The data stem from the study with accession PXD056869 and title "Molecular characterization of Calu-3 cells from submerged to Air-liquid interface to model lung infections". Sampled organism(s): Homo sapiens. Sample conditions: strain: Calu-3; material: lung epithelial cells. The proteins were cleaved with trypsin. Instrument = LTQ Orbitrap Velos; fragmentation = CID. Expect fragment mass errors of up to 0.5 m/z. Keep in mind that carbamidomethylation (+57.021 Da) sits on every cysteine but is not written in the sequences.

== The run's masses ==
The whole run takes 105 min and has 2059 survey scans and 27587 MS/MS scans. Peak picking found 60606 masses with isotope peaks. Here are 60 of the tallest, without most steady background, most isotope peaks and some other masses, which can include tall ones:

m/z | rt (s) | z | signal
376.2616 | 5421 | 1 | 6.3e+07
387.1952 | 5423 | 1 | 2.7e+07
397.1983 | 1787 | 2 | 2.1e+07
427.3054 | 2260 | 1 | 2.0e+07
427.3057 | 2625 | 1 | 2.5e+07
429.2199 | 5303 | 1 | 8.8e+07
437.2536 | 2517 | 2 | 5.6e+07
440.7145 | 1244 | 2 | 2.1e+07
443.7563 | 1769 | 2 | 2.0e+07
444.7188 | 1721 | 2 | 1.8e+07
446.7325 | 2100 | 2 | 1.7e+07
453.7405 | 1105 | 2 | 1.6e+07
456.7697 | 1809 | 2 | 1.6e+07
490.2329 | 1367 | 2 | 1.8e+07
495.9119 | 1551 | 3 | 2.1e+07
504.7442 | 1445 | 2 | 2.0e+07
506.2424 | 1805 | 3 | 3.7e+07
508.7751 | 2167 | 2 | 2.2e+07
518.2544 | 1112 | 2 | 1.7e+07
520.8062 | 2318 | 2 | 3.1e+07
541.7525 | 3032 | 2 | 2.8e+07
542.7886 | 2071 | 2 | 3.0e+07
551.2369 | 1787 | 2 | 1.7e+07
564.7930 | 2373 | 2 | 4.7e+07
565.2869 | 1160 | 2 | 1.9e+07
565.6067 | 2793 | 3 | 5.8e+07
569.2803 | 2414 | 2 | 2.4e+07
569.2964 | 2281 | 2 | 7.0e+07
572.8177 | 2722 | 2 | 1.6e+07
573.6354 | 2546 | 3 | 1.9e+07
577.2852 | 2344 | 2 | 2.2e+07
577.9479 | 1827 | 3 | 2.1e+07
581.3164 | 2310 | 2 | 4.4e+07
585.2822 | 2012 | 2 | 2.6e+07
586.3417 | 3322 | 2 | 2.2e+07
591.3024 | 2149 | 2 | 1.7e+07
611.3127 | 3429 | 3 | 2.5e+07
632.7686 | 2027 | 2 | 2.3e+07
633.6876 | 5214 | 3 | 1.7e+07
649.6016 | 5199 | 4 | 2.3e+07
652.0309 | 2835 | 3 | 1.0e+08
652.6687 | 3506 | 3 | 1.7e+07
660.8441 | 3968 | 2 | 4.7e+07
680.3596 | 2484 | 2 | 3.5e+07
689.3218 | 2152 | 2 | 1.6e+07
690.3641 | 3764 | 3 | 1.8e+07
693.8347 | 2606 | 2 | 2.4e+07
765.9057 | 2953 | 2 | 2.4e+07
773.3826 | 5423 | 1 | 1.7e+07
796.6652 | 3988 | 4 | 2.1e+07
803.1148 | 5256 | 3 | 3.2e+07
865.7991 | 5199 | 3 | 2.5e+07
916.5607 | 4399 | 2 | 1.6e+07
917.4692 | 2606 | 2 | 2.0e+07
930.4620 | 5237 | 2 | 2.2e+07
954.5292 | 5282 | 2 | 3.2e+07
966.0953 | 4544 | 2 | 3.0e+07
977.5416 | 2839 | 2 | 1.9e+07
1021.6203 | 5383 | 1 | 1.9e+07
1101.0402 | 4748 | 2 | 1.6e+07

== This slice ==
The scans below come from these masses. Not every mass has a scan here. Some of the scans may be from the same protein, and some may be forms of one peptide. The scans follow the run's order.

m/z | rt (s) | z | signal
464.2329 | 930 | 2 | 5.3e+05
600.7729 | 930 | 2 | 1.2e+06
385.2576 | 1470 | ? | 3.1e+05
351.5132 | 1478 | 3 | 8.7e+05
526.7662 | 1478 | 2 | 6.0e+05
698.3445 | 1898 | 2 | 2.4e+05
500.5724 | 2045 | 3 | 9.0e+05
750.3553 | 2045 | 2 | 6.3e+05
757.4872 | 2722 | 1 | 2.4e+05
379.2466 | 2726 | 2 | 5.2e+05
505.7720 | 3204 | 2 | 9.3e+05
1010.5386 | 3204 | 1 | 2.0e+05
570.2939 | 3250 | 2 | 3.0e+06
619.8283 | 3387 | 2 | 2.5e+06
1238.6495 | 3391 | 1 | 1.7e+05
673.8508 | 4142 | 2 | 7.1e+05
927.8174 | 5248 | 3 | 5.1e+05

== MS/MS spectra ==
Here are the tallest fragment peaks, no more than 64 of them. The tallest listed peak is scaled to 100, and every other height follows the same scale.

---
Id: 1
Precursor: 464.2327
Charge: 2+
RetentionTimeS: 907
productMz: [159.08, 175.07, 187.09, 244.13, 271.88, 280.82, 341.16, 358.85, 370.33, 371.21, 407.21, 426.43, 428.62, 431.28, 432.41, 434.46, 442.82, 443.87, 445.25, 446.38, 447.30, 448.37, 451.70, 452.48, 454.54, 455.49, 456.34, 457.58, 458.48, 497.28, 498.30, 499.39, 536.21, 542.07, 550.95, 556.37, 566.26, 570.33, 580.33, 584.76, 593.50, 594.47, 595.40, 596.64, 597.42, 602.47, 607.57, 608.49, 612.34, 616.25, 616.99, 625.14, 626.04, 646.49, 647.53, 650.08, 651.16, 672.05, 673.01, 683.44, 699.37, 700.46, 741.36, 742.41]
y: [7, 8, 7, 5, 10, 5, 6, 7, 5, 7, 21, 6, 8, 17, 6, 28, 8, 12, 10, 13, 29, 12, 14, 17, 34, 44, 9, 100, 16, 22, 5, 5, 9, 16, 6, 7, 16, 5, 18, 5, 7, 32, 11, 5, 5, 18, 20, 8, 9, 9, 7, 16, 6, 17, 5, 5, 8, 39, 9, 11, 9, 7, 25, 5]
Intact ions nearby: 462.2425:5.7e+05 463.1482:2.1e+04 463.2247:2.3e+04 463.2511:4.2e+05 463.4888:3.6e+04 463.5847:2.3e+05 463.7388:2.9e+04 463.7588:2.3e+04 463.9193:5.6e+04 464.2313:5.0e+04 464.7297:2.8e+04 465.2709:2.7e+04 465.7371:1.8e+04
Interpretation: SVEDPPQR
Confidence: confident
Fragment ions: {"175.07": "y_1 +R", "497.28": "y_4 +PPQ", "612.34": "y_5 +D", "741.36": "y_6 +E", "371.21": "y_6(2+)", "187.09": "b_2 +SV", "431.28": "b_4 +ED", "625.14": "b_6 +PP", "159.08": "a_2", "455.49": "precursor-18(2+)", "432.41": "b_4 iso1", "498.30": "y_4 iso1", "626.04": "b_6 iso1", "742.41": "y_6 iso1"}

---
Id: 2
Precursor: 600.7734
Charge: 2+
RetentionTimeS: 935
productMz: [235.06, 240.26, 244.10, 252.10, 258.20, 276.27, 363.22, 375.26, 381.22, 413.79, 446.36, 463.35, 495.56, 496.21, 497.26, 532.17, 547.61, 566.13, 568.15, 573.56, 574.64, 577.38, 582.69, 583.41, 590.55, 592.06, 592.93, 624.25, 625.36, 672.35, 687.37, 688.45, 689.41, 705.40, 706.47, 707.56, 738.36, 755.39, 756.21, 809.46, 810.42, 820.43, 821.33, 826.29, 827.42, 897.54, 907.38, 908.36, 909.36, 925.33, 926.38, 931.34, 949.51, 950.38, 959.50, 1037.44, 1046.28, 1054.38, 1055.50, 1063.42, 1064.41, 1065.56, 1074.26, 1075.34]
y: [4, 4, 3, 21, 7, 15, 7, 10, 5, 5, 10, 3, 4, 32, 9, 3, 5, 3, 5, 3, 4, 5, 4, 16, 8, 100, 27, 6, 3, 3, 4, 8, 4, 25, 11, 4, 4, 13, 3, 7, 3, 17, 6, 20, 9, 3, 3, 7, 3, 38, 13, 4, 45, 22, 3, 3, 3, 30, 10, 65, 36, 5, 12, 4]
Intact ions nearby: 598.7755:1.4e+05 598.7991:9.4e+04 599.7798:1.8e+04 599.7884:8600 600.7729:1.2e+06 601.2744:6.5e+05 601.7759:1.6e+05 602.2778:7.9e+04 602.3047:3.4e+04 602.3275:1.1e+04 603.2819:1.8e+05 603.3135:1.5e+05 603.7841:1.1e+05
Interpretation: HNEDQMAVEK
Confidence: confident
Fragment ions: {"276.27": "y_2 +EK", "375.26": "y_3 +V", "446.36": "y_4 +A", "577.38": "y_5 +M", "705.40": "y_6 +Q", "820.43": "y_7 +D", "949.51": "y_8 +E", "1063.42": "y_9 +N", "252.10": "b_2 +HN", "381.22": "b_3 +E", "496.21": "b_4 +D", "624.25": "b_5 +Q", "755.39": "b_6 +M", "826.29": "b_7 +A", "925.33": "b_8 +V", "1054.38": "b_9 +E", "258.20": "y_2-18", "687.37": "y_6-18", "688.45": "y_6-17", "235.06": "b_2-17", "363.22": "b_3-18", "738.36": "b_6-17", "809.46": "b_7-17", "907.38": "b_8-18", "908.36": "b_8-17", "1037.44": "b_9-17", "592.06": "precursor-18(2+)", "497.26": "b_4 iso1", "625.36": "b_5 iso1", "689.41": "y_6-17 iso1", "706.47": "y_6 iso1", "756.21": "b_6 iso1", "810.42": "b_7-17 iso1", "821.33": "y_7 iso1", "827.42": "b_7 iso1", "909.36": "b_8-17 iso1", "926.38": "b_8 iso1", "950.38": "y_8 iso1", "1055.50": "b_9 iso1", "1064.41": "y_9 iso1"}

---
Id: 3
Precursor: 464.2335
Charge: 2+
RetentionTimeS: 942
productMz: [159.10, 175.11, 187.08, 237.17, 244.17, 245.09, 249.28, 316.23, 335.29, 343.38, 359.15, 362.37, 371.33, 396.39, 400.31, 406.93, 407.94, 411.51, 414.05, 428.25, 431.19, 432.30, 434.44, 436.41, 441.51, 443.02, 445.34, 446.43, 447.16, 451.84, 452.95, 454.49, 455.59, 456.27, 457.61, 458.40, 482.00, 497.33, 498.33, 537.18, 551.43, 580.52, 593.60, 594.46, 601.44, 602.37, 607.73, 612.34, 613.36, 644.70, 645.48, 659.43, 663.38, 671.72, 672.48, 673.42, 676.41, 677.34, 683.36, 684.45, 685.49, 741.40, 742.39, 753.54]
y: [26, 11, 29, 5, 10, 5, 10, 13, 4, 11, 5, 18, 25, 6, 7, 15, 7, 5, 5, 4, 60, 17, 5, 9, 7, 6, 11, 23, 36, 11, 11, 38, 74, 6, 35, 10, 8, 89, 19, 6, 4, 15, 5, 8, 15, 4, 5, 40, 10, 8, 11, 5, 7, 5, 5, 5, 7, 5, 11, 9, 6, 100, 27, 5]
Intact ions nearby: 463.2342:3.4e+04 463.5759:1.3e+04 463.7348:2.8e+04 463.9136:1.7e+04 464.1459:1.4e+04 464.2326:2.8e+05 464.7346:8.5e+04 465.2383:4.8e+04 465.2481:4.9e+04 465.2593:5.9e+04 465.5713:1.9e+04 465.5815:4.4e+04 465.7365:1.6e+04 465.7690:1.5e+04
Same precursor as scan 1. Shared peaks include scan 1's b_2, b_4, y_1, y_4, y_5, y_6 and y_6(2+).
Interpretation: SVEDPPQR
Confidence: confident
Fragment ions: {"175.11": "y_1 +R", "400.31": "y_3 +PQ", "497.33": "y_4 +P", "249.28": "y_4(2+)", "612.34": "y_5 +D", "741.40": "y_6 +E", "371.33": "y_6(2+)", "187.08": "b_2 +SV", "316.23": "b_3 +E", "431.19": "b_4 +D", "159.10": "a_2", "455.59": "precursor-18(2+)", "432.30": "b_4 iso1", "498.33": "y_4 iso1", "613.36": "y_5 iso1", "742.39": "y_6 iso1"}

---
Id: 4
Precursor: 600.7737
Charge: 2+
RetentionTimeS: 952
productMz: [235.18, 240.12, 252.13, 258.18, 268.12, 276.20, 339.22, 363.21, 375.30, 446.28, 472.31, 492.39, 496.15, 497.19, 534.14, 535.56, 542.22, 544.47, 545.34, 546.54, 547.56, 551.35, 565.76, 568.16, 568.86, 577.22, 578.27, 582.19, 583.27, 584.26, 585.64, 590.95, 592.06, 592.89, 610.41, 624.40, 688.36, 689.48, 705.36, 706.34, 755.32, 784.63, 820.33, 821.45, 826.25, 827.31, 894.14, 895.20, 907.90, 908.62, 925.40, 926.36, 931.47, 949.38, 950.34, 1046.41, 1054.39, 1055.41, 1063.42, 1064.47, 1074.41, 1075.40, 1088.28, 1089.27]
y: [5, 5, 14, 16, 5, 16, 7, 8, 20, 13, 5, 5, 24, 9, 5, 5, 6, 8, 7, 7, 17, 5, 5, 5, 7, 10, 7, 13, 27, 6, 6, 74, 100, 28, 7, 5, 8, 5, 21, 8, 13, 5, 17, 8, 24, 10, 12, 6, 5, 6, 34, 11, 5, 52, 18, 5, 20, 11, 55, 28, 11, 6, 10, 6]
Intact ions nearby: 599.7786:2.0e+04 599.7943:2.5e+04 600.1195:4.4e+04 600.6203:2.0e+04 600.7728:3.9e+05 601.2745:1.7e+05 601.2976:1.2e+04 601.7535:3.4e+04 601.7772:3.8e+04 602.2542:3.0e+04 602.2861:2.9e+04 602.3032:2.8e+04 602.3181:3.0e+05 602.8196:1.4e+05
Same precursor as scan 2 and at about the same time. The peaks in common include scan 2's y_2, y_3, y_4, y_5, y_6, y_7, y_8 and y_9.
Interpretation: HNEDQMAVEK
Confidence: confident
Fragment ions: {"276.20": "y_2 +EK", "375.30": "y_3 +V", "446.28": "y_4 +A", "577.22": "y_5 +M", "705.36": "y_6 +Q", "820.33": "y_7 +D", "949.38": "y_8 +E", "1063.42": "y_9 +N", "252.13": "b_2 +HN", "496.15": "b_4 +ED", "755.32": "b_6 +QM", "826.25": "b_7 +A", "925.40": "b_8 +V", "1054.39": "b_9 +E", "258.18": "y_2-18", "688.36": "y_6-17", "931.47": "y_8-18", "1046.41": "y_9-17", "235.18": "b_2-17", "363.21": "b_3-18", "592.06": "precursor-18(2+)", "497.19": "b_4 iso1", "689.48": "y_6-17 iso1", "706.34": "y_6 iso1", "821.45": "y_7 iso1", "827.31": "b_7 iso1", "926.36": "b_8 iso1", "950.34": "y_8 iso1", "1055.41": "b_9 iso1", "1064.47": "y_9 iso1"}

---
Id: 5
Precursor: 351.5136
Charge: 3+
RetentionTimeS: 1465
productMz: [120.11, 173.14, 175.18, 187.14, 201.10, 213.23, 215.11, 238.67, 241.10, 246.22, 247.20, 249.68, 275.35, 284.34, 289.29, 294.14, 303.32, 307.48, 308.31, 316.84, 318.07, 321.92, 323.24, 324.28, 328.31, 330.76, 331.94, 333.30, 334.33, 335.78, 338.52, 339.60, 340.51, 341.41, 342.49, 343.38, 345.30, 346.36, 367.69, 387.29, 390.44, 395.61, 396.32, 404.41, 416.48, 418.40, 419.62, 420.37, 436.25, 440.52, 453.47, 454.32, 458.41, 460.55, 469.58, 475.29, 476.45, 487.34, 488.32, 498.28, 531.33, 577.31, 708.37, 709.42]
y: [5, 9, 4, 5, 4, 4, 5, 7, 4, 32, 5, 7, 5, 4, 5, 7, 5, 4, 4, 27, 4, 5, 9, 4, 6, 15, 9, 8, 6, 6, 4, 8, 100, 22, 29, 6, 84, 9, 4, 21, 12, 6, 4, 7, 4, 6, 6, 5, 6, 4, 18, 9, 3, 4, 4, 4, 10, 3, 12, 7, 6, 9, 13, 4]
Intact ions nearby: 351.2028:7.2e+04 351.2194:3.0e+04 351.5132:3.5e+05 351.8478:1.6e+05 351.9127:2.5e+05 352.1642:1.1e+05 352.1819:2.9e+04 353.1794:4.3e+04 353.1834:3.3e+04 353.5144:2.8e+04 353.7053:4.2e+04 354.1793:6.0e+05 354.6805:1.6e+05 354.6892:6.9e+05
Interpretation: FDKDAMVAR
Confidence: confident
Fragment ions: {"175.18": "y_1 +R", "246.22": "y_2 +A", "345.30": "y_3 +V", "173.14": "y_3(2+)", "476.45": "y_4 +M", "238.67": "y_4(2+)", "453.47": "y_8(2+)", "577.31": "b_5", "708.37": "b_6 +M", "709.42": "b_6 iso1"}

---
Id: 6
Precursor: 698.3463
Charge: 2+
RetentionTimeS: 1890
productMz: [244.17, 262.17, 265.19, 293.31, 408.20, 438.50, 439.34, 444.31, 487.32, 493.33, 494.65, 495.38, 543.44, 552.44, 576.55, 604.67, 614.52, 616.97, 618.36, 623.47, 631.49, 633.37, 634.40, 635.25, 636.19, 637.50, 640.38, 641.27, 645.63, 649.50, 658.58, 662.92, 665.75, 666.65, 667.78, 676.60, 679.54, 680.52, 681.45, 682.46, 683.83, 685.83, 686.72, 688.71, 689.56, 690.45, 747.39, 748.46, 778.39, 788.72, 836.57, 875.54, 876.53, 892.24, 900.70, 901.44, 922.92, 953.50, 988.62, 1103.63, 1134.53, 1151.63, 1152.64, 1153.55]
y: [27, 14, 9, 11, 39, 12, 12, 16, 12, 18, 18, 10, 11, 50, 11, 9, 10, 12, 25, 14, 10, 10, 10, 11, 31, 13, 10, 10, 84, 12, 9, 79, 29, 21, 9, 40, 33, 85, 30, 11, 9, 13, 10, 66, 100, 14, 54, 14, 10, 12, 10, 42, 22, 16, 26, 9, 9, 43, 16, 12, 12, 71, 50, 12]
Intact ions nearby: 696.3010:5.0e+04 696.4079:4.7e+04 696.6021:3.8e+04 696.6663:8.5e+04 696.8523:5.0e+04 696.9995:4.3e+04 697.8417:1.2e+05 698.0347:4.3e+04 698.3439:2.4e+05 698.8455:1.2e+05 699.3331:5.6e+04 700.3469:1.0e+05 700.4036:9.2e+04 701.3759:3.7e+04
Interpretation: YEDIKENLESR
Confidence: confident
Fragment ions: {"262.17": "y_2 +SR", "618.36": "y_5 +NLE", "747.39": "y_6 +E", "875.54": "y_7 +K", "438.50": "y_7(2+)", "988.62": "y_8 +I", "1103.63": "y_9 +D", "552.44": "y_9(2+)", "616.97": "y_10(2+) +E", "408.20": "b_3 +YED", "649.50": "b_5 +IK", "778.39": "b_6 +E", "1134.53": "b_9 +NLE", "244.17": "y_2-18", "487.32": "y_4-17", "265.19": "a_2", "493.33": "a_4", "689.56": "precursor-18(2+)", "748.46": "y_6 iso1", "876.53": "y_7 iso1"}

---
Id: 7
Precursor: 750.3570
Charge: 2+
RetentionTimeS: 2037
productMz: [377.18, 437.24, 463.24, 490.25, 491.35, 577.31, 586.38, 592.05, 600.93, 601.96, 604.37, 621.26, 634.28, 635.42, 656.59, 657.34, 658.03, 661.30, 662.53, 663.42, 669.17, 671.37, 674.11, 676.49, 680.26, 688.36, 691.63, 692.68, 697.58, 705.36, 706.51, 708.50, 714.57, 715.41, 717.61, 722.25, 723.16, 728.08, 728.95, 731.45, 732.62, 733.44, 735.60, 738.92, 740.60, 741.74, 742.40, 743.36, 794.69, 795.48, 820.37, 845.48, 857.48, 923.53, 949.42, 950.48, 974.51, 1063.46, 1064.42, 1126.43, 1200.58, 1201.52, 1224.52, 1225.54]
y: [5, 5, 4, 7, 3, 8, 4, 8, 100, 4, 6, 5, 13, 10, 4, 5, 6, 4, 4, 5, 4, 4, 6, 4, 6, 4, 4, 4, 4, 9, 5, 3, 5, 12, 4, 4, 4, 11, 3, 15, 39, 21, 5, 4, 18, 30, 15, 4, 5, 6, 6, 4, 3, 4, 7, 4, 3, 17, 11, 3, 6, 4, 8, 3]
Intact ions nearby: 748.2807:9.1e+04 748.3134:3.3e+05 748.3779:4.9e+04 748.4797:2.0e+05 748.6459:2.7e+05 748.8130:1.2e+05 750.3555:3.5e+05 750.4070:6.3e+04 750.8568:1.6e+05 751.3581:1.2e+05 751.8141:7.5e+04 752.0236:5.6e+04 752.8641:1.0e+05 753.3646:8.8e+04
Compared with scan 4, the neutral mass is about 299.17 Da heavier. The peaks in common include that scan's y_5, y_6, y_7, y_8 and y_9. Shifted by that mass: scan 4's b_4 to 795.48 (b_6 here), b_8 to 1224.52 (b_10 here).
Interpretation: WLHNEDQMAVEK
Confidence: confident
Fragment ions: {"577.31": "y_5", "705.36": "y_6 +Q", "820.37": "y_7 +D", "949.42": "y_8 +E", "1063.46": "y_9 +N", "1200.58": "y_10 +H", "600.93": "y_10(2+)", "657.34": "y_11(2+) +L", "437.24": "b_3 +WLH", "680.26": "b_5 +NE", "795.48": "b_6 +D", "923.53": "b_7 +Q", "1224.52": "b_10 +MAV", "688.36": "y_6-17", "663.42": "b_5-17", "741.74": "precursor-18(2+)", "950.48": "y_8 iso1", "1064.42": "y_9 iso1", "1201.52": "y_10 iso1", "1225.54": "b_10 iso1"}

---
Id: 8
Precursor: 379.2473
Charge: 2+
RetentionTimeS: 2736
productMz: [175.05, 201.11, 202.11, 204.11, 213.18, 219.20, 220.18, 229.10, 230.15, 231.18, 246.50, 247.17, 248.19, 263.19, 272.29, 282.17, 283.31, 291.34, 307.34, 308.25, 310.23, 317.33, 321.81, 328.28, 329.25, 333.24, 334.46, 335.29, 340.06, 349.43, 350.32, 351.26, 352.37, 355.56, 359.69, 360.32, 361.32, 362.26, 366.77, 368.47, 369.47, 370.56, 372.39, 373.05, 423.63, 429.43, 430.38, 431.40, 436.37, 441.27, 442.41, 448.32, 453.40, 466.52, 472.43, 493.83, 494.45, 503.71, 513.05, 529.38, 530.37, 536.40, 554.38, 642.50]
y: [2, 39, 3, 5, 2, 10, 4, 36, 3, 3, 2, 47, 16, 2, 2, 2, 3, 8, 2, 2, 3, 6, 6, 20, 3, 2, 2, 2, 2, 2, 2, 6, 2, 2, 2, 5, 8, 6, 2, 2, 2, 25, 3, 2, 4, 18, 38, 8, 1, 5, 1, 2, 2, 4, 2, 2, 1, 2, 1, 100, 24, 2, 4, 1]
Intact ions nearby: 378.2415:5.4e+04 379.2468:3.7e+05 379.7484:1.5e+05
Interpretation: DLVLLGK
Confidence: probable
Fragment ions: {"204.11": "y_2 +GK", "317.33": "y_3 +L", "430.38": "y_4 +L", "529.38": "y_5 +V", "229.10": "b_2 +DL", "328.28": "b_3 +V", "441.27": "b_4 +L", "554.38": "b_5 +L", "310.23": "b_3-18", "201.11": "a_2", "370.56": "precursor-18(2+)", "431.40": "y_4 iso1", "442.41": "b_4 iso1", "530.37": "y_5 iso1"}

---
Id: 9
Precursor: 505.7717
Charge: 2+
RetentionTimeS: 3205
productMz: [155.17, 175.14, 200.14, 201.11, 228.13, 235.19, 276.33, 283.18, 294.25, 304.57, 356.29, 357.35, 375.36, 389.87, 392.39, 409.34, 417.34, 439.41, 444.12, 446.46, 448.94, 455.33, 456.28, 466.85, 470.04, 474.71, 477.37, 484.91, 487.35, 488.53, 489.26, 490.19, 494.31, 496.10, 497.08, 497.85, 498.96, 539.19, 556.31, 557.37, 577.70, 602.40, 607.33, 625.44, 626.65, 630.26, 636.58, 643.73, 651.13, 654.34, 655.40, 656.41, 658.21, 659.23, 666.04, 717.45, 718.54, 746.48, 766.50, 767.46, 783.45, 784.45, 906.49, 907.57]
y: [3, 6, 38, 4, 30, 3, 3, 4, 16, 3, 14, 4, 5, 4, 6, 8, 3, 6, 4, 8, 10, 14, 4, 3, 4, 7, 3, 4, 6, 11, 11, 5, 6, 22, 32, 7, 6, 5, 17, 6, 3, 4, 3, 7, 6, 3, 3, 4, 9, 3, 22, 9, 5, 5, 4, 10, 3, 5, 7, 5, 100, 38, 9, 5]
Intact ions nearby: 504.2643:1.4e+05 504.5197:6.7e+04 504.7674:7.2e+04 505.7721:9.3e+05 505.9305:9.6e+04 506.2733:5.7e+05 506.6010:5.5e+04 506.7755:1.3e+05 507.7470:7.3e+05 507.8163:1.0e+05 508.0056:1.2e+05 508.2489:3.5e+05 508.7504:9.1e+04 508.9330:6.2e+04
Interpretation: NIQVFDFK
Confidence: confident
Fragment ions: {"294.25": "y_2 +FK", "409.34": "y_3 +D", "556.31": "y_4 +F", "655.40": "y_5 +V", "783.45": "y_6 +Q", "448.94": "y_7(2+) +I", "228.13": "b_2 +NI", "356.29": "b_3 +Q", "455.33": "b_4 +V", "602.40": "b_5 +F", "717.45": "b_6 +D", "766.50": "y_6-17", "200.14": "a_2", "497.08": "precursor-18(2+)", "357.35": "b_3 iso1", "456.28": "b_4 iso1", "557.37": "y_4 iso1", "656.41": "y_5 iso1", "718.54": "b_6 iso1", "784.45": "y_6 iso1"}

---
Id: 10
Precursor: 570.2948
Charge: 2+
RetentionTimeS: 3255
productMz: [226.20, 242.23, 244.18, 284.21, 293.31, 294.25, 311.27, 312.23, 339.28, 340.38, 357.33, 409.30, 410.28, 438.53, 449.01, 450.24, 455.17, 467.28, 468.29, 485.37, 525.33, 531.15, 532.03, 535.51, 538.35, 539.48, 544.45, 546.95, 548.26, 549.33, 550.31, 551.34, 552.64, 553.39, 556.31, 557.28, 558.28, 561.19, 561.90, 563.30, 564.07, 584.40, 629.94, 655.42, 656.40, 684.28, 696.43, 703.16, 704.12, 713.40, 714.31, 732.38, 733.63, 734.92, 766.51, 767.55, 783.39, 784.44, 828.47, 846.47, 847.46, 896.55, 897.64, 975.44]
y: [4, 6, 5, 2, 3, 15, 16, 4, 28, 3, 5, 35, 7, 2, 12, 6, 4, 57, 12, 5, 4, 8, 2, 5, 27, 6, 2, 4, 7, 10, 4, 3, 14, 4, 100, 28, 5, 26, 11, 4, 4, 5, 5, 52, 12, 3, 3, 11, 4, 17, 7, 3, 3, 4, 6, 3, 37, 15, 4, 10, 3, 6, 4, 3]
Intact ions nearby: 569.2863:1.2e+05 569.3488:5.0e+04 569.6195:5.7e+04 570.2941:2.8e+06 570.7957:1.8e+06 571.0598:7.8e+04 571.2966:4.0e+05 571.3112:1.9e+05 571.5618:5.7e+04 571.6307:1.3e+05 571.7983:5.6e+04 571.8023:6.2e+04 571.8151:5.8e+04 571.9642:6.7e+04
Against scan 9, this peptide measures about 129.05 Da heavier. Recurring here: scan 9's y_2, y_3, y_4, y_5, y_6 and y_7(2+). Shifted by that mass: that scan's b_2 to 357.33 (b_3 here), b_3 to 485.37 (b_4 here), b_4 to 584.40 (b_5 here), b_6 to 846.47 (b_7 here).
Interpretation: ENIQVFDFK
Confidence: confident
Fragment ions: {"294.25": "y_2 +FK", "409.30": "y_3 +D", "556.31": "y_4 +F", "655.42": "y_5 +V", "783.39": "y_6 +Q", "896.55": "y_7 +I", "449.01": "y_7(2+)", "244.18": "b_2 +EN", "357.33": "b_3 +I", "485.37": "b_4 +Q", "584.40": "b_5 +V", "846.47": "b_7 +FD", "538.35": "y_4-18", "766.51": "y_6-17", "226.20": "b_2-18", "339.28": "b_3-18", "467.28": "b_4-18", "713.40": "b_6-18", "828.47": "b_7-18", "975.44": "b_8-18", "561.19": "precursor-18(2+)", "410.28": "y_3 iso1", "539.48": "y_4-18 iso1", "557.28": "y_4 iso1", "656.40": "y_5 iso1", "767.55": "y_6-17 iso1", "784.44": "y_6 iso1", "847.46": "b_7 iso1", "897.64": "y_7 iso1"}

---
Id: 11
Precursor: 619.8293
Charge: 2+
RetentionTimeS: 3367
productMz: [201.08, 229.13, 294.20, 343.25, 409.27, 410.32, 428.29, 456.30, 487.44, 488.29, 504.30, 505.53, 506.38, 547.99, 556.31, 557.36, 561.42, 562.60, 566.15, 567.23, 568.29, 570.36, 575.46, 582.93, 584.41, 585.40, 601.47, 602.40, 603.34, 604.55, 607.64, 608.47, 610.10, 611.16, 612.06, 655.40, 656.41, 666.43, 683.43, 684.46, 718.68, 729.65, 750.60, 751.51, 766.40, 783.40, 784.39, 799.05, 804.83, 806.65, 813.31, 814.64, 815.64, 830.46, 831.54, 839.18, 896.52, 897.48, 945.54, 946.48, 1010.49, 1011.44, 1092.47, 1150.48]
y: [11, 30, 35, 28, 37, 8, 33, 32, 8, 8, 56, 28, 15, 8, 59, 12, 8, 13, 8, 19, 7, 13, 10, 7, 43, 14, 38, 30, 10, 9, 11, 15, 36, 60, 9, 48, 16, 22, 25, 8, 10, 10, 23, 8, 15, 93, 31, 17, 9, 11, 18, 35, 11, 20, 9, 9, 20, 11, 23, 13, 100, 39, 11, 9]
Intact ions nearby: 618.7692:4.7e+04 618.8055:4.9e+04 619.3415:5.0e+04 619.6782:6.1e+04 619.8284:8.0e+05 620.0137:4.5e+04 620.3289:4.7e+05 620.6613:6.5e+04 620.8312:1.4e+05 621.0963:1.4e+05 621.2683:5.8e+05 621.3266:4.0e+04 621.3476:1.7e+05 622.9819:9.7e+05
Against scan 10, the neutral mass is about 99.07 Da heavier. Shared peaks include scan 10's y_2, y_3, y_4, y_5, y_6 and y_7. Shifted by that mass: scan 10's b_2 to 343.25 (b_3 here), b_3 to 456.30 (b_4 here), b_4 to 584.41 (b_5 here), b_5 to 683.43 (b_6 here), b_7 to 945.54 (b_8 here).
Interpretation: VENIQVFDFK
Confidence: confident
Fragment ions: {"294.20": "y_2 +FK", "409.27": "y_3 +D", "556.31": "y_4 +F", "655.40": "y_5 +V", "783.40": "y_6 +Q", "896.52": "y_7 +I", "1010.49": "y_8 +N", "570.36": "y_9(2+) +E", "229.13": "b_2 +VE", "343.25": "b_3 +N", "456.30": "b_4 +I", "584.41": "b_5 +Q", "683.43": "b_6 +V", "830.46": "b_7 +F", "945.54": "b_8 +D", "1092.47": "b_9 +F", "766.40": "y_6-17", "666.43": "b_6-17", "201.08": "a_2", "428.29": "a_4", "611.16": "precursor-18(2+)", "410.32": "y_3 iso1", "557.36": "y_4 iso1", "585.40": "b_5 iso1", "656.41": "y_5 iso1", "684.46": "b_6 iso1", "784.39": "y_6 iso1", "831.54": "b_7 iso1", "897.48": "y_7 iso1", "946.48": "b_8 iso1", "1011.44": "y_8 iso1"}

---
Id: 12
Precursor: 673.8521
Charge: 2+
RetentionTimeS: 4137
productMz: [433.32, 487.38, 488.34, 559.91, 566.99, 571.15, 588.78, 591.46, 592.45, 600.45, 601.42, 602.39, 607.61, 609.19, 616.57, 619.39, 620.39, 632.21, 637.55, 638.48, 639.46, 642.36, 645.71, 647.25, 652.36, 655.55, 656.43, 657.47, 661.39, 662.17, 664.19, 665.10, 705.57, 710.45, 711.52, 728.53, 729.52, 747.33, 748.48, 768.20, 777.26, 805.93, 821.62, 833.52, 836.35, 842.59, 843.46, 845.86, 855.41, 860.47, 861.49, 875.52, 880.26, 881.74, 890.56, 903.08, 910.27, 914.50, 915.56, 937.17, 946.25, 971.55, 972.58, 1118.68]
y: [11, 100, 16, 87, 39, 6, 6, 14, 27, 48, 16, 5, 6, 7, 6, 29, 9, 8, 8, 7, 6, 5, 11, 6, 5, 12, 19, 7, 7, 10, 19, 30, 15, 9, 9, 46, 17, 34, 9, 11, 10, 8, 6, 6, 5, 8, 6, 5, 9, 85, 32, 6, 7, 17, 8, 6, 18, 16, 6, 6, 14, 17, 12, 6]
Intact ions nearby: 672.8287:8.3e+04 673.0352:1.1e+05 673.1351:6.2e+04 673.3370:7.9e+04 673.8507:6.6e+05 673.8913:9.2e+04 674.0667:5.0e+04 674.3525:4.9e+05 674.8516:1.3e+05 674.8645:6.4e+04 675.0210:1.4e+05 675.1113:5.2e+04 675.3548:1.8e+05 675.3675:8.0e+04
Interpretation: DIFGWQLPNTR
Confidence: confident
Fragment ions: {"487.38": "y_4", "600.45": "y_5 +L", "728.53": "y_6 +Q", "914.50": "y_7 +W", "971.55": "y_8 +G", "1118.68": "y_9 +F", "559.91": "y_9(2+)", "616.57": "y_10(2+) +I", "433.32": "b_4", "619.39": "b_5 +W", "747.33": "b_6 +Q", "860.47": "b_7 +L", "710.45": "y_6-18", "842.59": "b_7-18", "665.10": "precursor-18(2+)", "488.34": "y_4 iso1", "601.42": "y_5 iso1", "620.39": "b_5 iso1", "729.52": "y_6 iso1", "748.48": "b_6 iso1", "861.49": "b_7 iso1", "915.56": "y_7 iso1", "972.58": "y_8 iso1"}

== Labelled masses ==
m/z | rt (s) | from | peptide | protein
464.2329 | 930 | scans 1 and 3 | SVEDPPQR | ETFB
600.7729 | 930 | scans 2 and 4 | HNEDQMAVEK | TALDO1
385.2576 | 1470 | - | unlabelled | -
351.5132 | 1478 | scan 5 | FDKDAMVAR | TALDO1
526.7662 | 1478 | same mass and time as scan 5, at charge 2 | FDKDAMVAR | TALDO1
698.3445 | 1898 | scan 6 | YEDIKENLESR | MPST
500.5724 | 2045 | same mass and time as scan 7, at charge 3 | WLHNEDQMAVEK | TALDO1
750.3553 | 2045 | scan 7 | WLHNEDQMAVEK | TALDO1
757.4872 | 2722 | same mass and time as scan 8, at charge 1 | DLVLLGK | ETFB (or a close relative)
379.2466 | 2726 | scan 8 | DLVLLGK | ETFB (or a close relative)
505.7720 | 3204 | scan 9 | NIQVFDFK | AKR1B10 (or a close relative)
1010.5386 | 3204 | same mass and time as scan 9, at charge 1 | NIQVFDFK | AKR1B10 (or a close relative)
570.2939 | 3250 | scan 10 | ENIQVFDFK | AKR1B10 (or a close relative)
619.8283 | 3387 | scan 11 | VENIQVFDFK | AKR1B10 (or a close relative)
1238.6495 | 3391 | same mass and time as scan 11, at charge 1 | VENIQVFDFK | AKR1B10 (or a close relative)
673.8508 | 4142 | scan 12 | DIFGWQLPNTR | CMBL
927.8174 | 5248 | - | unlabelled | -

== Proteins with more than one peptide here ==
- Scans 1, 3 and 8: 2 peptides of Electron transfer flavoprotein subunit beta (ETFB, P38117). These scans cover residues 118-124 and 226-233 of its 255 residues. 1 of the peptides could also come from a close relative.
- Scans 2, 4, 5 and 7: 3 peptides of Transaldolase (TALDO1, P37837). These scans cover residues 113-121 and 296-307 of its 337 residues.
- Scans 9, 10 and 11: 3 peptides of Aldo-keto reductase family 1 member B10 (AKR1B10, O60218). These scans cover residues 271-280 of its 316 residues. Each could also come from a close relative.